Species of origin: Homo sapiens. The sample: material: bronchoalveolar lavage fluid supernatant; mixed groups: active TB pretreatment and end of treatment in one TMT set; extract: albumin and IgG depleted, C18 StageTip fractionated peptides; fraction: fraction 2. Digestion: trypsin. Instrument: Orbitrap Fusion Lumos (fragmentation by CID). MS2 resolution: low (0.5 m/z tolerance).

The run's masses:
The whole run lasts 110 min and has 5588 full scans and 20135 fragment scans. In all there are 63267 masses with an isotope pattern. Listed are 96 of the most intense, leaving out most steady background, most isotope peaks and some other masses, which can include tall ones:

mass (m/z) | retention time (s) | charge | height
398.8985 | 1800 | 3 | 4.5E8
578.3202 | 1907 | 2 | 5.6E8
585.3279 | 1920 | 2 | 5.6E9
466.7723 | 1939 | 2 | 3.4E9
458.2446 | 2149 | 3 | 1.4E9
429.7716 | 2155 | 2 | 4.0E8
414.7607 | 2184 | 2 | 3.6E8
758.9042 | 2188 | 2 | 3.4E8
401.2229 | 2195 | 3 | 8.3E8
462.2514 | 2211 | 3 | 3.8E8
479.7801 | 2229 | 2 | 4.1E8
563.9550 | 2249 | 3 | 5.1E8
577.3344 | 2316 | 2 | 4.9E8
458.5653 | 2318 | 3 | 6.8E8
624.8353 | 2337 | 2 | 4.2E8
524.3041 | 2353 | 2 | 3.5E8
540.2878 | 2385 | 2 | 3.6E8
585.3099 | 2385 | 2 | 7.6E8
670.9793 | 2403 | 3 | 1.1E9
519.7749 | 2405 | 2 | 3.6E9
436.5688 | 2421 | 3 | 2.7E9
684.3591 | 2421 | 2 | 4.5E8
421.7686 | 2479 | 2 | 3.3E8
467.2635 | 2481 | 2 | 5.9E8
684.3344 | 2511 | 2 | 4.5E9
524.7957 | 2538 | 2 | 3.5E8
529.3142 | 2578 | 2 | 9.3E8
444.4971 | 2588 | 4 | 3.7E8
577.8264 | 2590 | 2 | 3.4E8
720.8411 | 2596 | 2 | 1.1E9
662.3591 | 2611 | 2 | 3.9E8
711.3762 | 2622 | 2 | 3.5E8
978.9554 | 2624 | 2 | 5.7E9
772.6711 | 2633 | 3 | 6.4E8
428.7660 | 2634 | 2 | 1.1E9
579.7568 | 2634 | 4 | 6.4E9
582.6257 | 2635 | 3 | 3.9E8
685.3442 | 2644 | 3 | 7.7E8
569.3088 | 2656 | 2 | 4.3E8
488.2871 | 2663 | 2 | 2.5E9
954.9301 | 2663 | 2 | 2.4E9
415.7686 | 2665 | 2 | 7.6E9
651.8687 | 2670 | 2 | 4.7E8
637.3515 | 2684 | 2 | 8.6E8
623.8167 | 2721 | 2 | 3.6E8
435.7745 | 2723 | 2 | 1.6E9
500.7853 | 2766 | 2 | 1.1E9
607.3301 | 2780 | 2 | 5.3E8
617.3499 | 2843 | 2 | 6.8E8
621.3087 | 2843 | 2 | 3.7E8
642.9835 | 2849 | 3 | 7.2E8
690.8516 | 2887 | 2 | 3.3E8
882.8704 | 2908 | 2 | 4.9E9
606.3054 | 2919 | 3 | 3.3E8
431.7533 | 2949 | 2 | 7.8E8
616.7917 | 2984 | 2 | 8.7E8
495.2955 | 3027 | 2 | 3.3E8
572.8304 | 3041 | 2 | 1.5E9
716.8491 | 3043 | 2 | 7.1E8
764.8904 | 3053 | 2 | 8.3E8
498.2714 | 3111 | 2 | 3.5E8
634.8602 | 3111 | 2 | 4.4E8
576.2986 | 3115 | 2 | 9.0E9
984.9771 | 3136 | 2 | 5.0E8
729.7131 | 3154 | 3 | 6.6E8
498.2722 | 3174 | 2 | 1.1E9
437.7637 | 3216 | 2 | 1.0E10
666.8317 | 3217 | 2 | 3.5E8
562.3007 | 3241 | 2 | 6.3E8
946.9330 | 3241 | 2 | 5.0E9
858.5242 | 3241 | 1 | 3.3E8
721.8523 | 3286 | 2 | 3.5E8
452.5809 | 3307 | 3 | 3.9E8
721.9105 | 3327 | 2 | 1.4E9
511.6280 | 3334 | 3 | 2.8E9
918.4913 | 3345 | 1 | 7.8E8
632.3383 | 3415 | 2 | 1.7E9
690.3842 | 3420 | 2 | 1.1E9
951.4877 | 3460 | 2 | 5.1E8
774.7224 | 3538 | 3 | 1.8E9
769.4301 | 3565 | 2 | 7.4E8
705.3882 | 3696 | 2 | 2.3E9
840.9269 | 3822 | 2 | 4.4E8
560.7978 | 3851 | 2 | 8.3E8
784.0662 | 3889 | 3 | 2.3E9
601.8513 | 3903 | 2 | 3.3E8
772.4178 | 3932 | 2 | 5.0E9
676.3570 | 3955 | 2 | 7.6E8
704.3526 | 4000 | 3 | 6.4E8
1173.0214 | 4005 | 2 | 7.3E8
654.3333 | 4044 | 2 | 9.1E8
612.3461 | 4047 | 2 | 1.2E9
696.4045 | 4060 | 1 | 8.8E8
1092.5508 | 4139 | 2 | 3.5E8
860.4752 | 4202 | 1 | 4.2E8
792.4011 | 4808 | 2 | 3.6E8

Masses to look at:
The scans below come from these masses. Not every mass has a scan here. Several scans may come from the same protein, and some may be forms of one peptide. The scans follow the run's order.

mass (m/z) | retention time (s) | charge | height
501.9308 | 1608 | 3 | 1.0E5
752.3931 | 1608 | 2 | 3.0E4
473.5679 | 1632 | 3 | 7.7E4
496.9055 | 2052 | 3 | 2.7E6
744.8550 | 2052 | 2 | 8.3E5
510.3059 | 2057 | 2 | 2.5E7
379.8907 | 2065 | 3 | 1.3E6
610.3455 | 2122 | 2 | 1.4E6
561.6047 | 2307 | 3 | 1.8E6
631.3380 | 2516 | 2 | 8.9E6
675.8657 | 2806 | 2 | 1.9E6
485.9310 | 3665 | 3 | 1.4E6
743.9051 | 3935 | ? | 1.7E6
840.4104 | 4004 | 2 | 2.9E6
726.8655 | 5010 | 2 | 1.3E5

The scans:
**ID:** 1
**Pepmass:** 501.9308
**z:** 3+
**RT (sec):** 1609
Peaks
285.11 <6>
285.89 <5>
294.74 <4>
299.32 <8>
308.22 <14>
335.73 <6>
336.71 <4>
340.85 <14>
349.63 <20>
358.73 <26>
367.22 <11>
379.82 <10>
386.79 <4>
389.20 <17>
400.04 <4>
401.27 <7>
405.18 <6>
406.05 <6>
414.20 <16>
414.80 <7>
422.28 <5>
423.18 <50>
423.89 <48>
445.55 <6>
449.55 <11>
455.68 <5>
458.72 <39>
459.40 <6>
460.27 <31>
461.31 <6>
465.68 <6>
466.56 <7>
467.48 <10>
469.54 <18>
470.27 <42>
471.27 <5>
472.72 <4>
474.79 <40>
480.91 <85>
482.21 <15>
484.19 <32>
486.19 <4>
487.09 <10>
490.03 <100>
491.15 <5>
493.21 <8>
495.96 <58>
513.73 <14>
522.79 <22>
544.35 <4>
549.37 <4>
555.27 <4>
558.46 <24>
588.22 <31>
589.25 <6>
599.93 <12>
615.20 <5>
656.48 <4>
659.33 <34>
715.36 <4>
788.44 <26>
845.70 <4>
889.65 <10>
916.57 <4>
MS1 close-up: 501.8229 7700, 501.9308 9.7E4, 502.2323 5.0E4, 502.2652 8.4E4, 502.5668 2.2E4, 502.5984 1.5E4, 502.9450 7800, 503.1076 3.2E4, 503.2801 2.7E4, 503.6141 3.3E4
Match: [+229.1629]-HM[+15.9949]TTEAQATIR (99%)
Source protein: BPI fold-containing family B member 1 (BPIFB1, Q8TDL5)
Ion assignments:
294.74	y5++
308.22	b3++
358.73	b4++
367.22	b1
389.20	y3
414.20	b5-H2O++
423.18	b5++
458.72	b6++
460.27	y4
461.31	y4 iso1
486.19	a2
513.73	b7-H2O++
522.79	b7++
558.46	b8++
588.22	y5
589.25	y5 iso1
599.93	b9-H2O++
615.20	b3
659.33	y6
788.44	y7

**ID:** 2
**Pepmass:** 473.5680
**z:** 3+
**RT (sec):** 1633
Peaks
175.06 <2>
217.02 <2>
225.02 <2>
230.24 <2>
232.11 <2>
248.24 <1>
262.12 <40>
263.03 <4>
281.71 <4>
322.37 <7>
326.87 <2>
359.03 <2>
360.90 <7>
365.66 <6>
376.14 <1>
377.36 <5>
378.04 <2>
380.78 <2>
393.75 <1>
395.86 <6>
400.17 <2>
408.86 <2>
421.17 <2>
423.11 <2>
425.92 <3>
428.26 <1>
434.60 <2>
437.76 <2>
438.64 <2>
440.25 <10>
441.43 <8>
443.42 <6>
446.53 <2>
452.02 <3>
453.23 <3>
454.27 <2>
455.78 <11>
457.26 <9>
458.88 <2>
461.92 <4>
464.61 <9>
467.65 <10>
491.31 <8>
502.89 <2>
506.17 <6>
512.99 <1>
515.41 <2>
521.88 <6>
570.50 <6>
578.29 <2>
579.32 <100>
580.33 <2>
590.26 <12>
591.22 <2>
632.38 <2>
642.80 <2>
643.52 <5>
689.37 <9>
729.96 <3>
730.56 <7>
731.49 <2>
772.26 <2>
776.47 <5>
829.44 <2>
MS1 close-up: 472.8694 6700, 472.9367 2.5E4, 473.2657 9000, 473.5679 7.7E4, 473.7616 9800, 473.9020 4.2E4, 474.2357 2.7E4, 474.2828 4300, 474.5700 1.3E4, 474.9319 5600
Match: [+229.1629]-TC[+57.0215]VVSHEDSR (99%)
Source protein: Immunoglobulin delta heavy chain (P0DOX3) (or a close relative)
Ion assignments:
262.12	y2
322.37	y5++
365.66	y6++
377.36	y3
455.78	y8-H2O++
457.26	b6++
464.61	y8++
467.65	precursor-H2O+++
491.31	b2
506.17	y4
521.88	b7++
579.32	b8++
590.26	b3
591.22	b3 iso1
643.52	y5
689.37	b4
776.47	b5
829.44	y7

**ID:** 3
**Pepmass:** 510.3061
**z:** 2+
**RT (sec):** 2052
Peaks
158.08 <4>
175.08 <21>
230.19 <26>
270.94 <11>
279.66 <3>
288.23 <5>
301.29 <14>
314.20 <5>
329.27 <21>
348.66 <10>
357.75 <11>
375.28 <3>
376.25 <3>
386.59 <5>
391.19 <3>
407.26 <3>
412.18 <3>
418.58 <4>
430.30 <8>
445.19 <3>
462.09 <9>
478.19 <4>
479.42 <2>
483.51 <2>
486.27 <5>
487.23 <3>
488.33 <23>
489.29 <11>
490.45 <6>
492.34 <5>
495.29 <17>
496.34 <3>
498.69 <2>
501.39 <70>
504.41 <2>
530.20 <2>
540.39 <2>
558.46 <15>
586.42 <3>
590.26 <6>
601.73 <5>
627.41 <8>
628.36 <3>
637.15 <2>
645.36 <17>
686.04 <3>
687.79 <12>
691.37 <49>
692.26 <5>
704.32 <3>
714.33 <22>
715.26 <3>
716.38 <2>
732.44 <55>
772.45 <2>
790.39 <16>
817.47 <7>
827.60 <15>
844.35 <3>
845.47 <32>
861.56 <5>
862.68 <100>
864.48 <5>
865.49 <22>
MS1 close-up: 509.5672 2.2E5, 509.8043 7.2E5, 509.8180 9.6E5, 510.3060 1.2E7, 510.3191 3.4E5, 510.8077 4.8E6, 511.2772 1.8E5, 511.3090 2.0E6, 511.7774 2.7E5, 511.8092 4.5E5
Match: [+229.1629]-VTQSSIR (99%)
Source protein: BPI fold-containing family B member 2 (BPIFB2, Q8N4F0)
Ion assignments:
158.08	y1-NH3
175.08	y1
288.23	y2
301.29	a1
329.27	b1
375.28	y3
412.18	b2-H2O
430.30	b2
501.39	precursor-H2O++
540.39	b3-H2O
558.46	b3
590.26	y5
627.41	b4-H2O
645.36	b4
691.37	y6
692.26	y6 iso1
714.33	b5-H2O
715.26	b5-H2O iso1
732.44	b5
817.47	a6
845.47	b6

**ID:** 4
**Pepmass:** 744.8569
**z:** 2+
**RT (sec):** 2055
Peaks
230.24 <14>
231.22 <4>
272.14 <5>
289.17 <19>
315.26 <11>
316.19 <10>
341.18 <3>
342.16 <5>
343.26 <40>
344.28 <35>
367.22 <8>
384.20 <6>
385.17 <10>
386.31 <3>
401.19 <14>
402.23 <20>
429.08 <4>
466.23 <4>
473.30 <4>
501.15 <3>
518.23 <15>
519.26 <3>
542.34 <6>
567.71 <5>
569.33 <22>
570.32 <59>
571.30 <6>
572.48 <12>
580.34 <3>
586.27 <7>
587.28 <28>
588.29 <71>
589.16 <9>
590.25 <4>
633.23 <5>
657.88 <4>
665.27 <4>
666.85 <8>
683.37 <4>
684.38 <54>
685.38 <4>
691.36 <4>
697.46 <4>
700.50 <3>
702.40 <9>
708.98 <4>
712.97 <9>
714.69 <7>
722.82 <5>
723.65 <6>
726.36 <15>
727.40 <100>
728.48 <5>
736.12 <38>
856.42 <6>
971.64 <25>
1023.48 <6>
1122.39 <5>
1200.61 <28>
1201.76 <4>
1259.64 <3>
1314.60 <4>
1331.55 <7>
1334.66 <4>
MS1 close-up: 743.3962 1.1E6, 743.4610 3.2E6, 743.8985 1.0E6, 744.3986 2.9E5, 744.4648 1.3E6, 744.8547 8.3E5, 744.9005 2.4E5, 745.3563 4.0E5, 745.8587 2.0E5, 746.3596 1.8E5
Match: [+229.1629]-HVNFEDNDNR (99%)
Source protein: Carbonic anhydrase 1 (CA1, P00915)
Ion assignments:
272.14	y2-NH3
289.17	y2
367.22	b1
466.23	b2
501.15	y4-NH3
518.23	y4
519.26	y4 iso1
580.34	b3
633.23	y5
727.40	b4
728.48	b4 iso1
736.12	precursor-H2O++
856.42	b5
971.64	b6
1023.48	y8
1122.39	y9
1200.61	b8
1201.76	b8 iso1
1314.60	b9

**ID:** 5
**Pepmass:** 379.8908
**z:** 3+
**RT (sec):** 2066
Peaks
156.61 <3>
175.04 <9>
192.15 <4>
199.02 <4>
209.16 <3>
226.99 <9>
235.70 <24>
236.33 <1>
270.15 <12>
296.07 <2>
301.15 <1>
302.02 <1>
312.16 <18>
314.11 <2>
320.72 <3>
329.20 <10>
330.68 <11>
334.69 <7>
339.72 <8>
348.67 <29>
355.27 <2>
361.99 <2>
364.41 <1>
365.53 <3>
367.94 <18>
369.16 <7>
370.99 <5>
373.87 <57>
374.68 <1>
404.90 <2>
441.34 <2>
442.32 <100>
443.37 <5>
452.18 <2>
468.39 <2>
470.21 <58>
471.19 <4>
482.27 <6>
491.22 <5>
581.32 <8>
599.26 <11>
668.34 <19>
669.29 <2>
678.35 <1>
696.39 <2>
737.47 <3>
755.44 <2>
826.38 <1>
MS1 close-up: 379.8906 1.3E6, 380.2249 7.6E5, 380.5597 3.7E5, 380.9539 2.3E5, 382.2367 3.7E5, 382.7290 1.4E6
Match: [+229.1629]-VLPESAHR (99%)
Source protein: BPI fold-containing family B member 1 (BPIFB1, Q8TDL5)
Ion assignments:
156.61	y2++
175.04	y1
192.15	y3++
235.70	y4++
312.16	y2
329.20	b1
334.69	b4++
339.72	y6-H2O++
348.67	y6++
373.87	precursor-H2O+++
442.32	b2
443.37	b2 iso1
452.18	y4-H2O
470.21	y4
471.19	y4 iso1
482.27	b7++
599.26	y5
668.34	b4
669.29	b4 iso1
696.39	y6
737.47	b5-H2O
755.44	b5

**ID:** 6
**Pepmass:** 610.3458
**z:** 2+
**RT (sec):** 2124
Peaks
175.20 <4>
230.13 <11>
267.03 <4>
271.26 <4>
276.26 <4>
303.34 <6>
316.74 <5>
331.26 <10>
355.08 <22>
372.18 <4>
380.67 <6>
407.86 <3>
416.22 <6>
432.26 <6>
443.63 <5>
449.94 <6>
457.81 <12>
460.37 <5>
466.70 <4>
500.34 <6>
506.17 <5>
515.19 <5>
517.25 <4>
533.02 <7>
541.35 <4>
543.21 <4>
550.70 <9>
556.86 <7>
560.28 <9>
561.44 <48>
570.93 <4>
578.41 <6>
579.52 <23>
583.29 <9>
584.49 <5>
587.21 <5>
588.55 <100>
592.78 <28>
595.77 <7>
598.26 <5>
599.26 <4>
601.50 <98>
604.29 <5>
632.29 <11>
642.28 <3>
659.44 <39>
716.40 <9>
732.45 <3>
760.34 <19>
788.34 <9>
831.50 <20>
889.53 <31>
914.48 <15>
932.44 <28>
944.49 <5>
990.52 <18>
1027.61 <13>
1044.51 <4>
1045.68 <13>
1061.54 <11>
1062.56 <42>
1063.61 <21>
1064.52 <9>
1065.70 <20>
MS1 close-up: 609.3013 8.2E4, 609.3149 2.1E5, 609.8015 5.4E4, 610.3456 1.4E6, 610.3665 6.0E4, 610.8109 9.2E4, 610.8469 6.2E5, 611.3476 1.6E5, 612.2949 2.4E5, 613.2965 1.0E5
Against scan 1, the neutral mass is about 284.09 Da lighter. Shared peaks include scan 1's y4, y5, y6 and y7. Shifted by that mass: scan 1's b3 to 331.26 (b1 here).
Match: [+229.1629]-TTEAQATIR (99%)
Source protein: BPI fold-containing family B member 1 (BPIFB1, Q8TDL5)
Ion assignments:
175.20	y1
271.26	y2-NH3
303.34	a1
331.26	b1
372.18	y3-NH3
432.26	b2
460.37	y4
543.21	b3-H2O
561.44	b3
588.55	y5
601.50	precursor-H2O++
632.29	b4
659.44	y6
732.45	a5
760.34	b5
788.34	y7
831.50	b6
889.53	y8
914.48	b7-H2O
932.44	b7
1027.61	b8-H2O
1045.68	b8

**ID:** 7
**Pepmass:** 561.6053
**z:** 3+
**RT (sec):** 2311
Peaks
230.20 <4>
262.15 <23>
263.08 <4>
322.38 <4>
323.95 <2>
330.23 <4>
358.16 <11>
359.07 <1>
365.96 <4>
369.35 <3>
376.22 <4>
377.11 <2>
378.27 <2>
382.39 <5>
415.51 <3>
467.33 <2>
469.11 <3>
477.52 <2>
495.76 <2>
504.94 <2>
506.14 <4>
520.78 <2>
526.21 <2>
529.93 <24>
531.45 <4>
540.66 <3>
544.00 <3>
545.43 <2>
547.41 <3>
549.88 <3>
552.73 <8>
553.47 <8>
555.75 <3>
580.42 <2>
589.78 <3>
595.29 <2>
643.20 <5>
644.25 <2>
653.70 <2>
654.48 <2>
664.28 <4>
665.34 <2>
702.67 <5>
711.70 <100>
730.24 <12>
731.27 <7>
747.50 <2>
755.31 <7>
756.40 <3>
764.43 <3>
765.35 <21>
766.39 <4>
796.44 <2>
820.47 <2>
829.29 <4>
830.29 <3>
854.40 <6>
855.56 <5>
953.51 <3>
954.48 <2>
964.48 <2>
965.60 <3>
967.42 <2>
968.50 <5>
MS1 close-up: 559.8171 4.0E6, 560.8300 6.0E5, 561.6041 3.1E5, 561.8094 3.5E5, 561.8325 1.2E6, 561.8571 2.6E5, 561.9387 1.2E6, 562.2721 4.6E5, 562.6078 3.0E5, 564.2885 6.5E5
Compared with scan 2, this peptide measures about 264.11 Da heavier. Shared peaks include that scan's y2, y4, y5 and y7. Shifted by that mass, divided by the ion's charge: that scan's b2 to 755.31 (b4 here), b3 to 854.40 (b5 here), b4 to 953.51 (b6 here), b8++ to 711.70 (b10++ here).
Match: [+229.1629]-TYTC[+57.0215]VVSHEDSR (99%)
Source protein: Immunoglobulin delta heavy chain (P0DOX3) (or a close relative)
Ion assignments:
262.15	y2
506.14	y4
595.29	b3
643.20	y5
644.25	y5 iso1
711.70	b10++
730.24	y6
731.27	y6 iso1
755.31	b4
756.40	b4 iso1
829.29	y7
830.29	y7 iso1
854.40	b5
953.51	b6
954.48	b6 iso1

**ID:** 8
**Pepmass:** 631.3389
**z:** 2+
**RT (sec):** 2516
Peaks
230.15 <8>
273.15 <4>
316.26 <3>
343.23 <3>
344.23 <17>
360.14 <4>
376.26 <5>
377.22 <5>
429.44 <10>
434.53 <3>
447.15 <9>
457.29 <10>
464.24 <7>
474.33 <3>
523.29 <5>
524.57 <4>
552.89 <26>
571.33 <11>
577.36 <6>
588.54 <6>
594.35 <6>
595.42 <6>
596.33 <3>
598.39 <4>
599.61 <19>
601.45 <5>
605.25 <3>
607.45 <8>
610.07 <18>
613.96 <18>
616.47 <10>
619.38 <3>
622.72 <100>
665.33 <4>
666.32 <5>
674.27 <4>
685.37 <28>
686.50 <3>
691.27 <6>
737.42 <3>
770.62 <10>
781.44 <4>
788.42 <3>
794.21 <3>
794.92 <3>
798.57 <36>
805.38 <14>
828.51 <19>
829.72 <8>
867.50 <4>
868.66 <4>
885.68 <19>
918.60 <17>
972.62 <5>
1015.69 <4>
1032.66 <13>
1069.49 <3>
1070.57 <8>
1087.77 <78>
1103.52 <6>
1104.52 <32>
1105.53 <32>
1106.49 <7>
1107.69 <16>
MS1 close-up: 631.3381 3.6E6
Match: [+229.1629]-NLNNISSDR (99%)
Source protein: BPI fold-containing family B member 1 (BPIFB1, Q8TDL5)
Ion assignments:
273.15	y2-NH3
316.26	a1
344.23	b1
360.14	y3-NH3
377.22	y3
429.44	a2
447.15	y4-NH3
457.29	b2
464.24	y4
571.33	b3
577.36	y5
622.72	precursor-H2O++
674.27	y6-NH3
685.37	b4
686.50	b4 iso1
691.27	y6
781.44	b5-NH3
788.42	y7-NH3
798.57	b5
805.38	y7
867.50	b6-H2O
918.60	y8
972.62	b7
1069.49	b8-H2O
1070.57	b8-NH3
1087.77	b8

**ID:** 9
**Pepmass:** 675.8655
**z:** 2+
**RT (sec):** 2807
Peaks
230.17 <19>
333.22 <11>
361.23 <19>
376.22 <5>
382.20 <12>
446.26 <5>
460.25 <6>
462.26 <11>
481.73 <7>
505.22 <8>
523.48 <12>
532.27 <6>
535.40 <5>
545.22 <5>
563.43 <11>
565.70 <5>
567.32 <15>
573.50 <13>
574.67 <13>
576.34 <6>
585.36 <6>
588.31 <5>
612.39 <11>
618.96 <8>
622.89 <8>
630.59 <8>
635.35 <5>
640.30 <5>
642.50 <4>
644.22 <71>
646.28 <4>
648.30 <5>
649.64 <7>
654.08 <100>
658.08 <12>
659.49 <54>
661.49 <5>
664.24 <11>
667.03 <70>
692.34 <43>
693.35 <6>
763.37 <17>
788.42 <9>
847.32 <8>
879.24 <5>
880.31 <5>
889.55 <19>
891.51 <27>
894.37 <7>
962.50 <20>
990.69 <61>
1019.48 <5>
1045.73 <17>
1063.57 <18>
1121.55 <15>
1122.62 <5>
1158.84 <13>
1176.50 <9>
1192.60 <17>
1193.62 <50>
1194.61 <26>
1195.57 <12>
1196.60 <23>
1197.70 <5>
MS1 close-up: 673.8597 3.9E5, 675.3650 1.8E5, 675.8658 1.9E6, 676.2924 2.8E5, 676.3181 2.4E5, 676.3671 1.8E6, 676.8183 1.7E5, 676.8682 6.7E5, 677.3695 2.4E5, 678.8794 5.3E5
Relative to scan 6, this peptide measures about 131.04 Da heavier. Recurring here: that scan's y4, y5, y6, y7 and y8. Moved by the same mass: that scan's b1 to 462.26 (b2 here), b2 to 563.43 (b3 here), b3 to 692.34 (b4 here), b4 to 763.37 (b5 here), b5 to 891.51 (b6 here).
Match: [+229.1629]-MTTEAQATIR (99%)
Source protein: BPI fold-containing family B member 1 (BPIFB1, Q8TDL5)
Ion assignments:
333.22	a1
361.23	b1
460.25	y4
462.26	b2
535.40	a3
545.22	b3-H2O
563.43	b3
588.31	y5
659.49	y6
667.03	precursor-H2O++
692.34	b4
693.35	b4 iso1
763.37	b5
788.42	y7
889.55	y8
891.51	b6
962.50	b7
990.69	y9
1063.57	b8

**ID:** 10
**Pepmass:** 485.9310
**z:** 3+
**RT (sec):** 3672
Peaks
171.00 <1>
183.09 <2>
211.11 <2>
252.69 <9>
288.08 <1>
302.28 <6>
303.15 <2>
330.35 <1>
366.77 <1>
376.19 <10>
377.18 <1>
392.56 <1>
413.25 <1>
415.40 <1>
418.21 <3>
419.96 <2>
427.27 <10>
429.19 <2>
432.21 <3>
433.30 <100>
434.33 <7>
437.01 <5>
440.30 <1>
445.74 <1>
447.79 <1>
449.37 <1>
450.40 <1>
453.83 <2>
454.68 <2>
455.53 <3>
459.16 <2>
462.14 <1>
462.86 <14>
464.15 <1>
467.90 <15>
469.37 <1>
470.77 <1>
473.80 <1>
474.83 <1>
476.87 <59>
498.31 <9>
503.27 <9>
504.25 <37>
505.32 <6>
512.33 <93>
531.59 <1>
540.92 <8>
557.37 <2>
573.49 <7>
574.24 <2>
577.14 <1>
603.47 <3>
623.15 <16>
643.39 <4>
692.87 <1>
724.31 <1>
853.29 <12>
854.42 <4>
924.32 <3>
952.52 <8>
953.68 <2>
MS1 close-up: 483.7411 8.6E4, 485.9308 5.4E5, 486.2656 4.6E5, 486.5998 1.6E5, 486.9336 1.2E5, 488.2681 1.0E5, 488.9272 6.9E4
Match: DAHLTWEVAGK[+229.1629] (98%)
Source protein: Immunoglobulin delta heavy chain (P0DOX3) (or a close relative)
Ion assignments:
252.69	y3++
302.28	y4++
376.19	y1
377.18	y1 iso1
427.27	b7++
433.30	y2
434.33	y2 iso1
437.01	b4
467.90	b8-H2O++
476.87	b8++
503.27	b9-H2O++
504.25	y3
505.32	y3 iso1
512.33	b9++
540.92	b10++
603.47	y4
853.29	b7
854.42	b7 iso1
952.52	b8
953.68	b8 iso1

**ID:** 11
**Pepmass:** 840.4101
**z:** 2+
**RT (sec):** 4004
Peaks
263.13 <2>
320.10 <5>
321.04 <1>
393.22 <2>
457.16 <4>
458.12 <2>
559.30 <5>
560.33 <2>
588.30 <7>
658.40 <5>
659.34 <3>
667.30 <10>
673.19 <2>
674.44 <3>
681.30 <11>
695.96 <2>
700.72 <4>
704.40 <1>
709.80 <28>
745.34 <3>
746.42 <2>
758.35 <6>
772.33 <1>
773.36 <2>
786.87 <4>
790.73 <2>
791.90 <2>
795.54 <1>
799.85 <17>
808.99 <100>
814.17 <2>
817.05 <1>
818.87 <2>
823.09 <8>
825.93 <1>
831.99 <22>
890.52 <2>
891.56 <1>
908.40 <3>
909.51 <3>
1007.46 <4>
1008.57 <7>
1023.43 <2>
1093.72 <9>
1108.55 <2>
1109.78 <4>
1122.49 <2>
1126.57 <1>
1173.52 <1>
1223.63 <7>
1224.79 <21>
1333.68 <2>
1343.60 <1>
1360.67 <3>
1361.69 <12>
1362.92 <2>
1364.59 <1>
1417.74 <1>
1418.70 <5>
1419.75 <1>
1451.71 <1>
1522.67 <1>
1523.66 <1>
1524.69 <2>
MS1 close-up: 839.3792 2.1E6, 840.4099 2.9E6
Match: [+229.1629]-SLEVSYVTDHGPM[+15.9949] (99%)
Source protein: Immunoglobulin delta heavy chain (P0DOX3) (or a close relative)
Ion assignments:
263.13	y2
320.10	y3
457.16	y4
559.30	b3
560.33	b3 iso1
658.40	b4
673.19	y6
681.30	b10++
709.80	b11++
745.34	b5
908.40	b6
1007.46	b7
1108.55	b8
1223.63	b9
1360.67	b10

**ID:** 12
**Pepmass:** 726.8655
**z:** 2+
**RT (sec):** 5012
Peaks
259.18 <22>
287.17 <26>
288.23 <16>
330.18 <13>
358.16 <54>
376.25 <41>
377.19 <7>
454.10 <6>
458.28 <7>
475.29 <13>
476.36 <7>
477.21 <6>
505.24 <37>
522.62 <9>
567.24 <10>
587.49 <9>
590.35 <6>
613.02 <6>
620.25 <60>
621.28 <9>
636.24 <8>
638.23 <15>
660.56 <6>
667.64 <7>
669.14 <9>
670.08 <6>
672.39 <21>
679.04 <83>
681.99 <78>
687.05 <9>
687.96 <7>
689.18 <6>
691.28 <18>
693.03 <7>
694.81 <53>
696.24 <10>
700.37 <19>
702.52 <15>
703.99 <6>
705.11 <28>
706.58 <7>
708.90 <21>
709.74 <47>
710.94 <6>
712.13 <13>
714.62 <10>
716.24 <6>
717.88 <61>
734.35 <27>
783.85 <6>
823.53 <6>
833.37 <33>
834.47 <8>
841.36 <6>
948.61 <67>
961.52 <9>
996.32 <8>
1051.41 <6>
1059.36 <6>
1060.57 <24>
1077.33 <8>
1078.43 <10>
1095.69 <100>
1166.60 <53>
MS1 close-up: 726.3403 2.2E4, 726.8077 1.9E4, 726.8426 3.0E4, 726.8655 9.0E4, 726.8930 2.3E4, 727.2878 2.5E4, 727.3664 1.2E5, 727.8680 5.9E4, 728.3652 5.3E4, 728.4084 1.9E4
Match: no reliable match

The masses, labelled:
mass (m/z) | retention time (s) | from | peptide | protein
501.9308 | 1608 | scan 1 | [+229.1629]-HM[+15.9949]TTEAQATIR | BPIFB1
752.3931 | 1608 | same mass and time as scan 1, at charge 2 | [+229.1629]-HM[+15.9949]TTEAQATIR | BPIFB1
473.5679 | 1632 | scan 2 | [+229.1629]-TC[+57.0215]VVSHEDSR | Immunoglobulin delta heavy chain (P0DOX3) (or a close relative)
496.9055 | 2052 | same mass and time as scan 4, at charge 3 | [+229.1629]-HVNFEDNDNR | CA1
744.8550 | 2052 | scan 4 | [+229.1629]-HVNFEDNDNR | CA1
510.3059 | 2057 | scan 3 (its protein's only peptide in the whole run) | [+229.1629]-VTQSSIR | BPIFB2 (rests on one peptide)
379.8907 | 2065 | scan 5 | [+229.1629]-VLPESAHR | BPIFB1
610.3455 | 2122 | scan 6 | [+229.1629]-TTEAQATIR | BPIFB1
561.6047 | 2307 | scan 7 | [+229.1629]-TYTC[+57.0215]VVSHEDSR | Immunoglobulin delta heavy chain (P0DOX3) (or a close relative)
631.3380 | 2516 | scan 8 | [+229.1629]-NLNNISSDR | BPIFB1
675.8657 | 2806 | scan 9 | [+229.1629]-MTTEAQATIR | BPIFB1
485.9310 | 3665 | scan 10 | DAHLTWEVAGK[+229.1629] | Immunoglobulin delta heavy chain (P0DOX3) (or a close relative)
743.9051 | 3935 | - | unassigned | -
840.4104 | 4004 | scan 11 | [+229.1629]-SLEVSYVTDHGPM[+15.9949] | Immunoglobulin delta heavy chain (P0DOX3) (or a close relative)
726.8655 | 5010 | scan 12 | unassigned | -

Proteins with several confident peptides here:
- Scans 1, 5, 6, 8 and 9: 5 peptides of BPI fold-containing family B member 1 (BPIFB1, Q8TDL5). These scans cover residues 132-142, 309-316 and 398-406 of its 484 residues.
- Scans 2, 7, 10 and 11: 4 peptides of Immunoglobulin delta heavy chain (P0DOX3). These scans cover residues 328-338, 481-492 and 500-512 of its 512 residues. Each could also come from a close relative.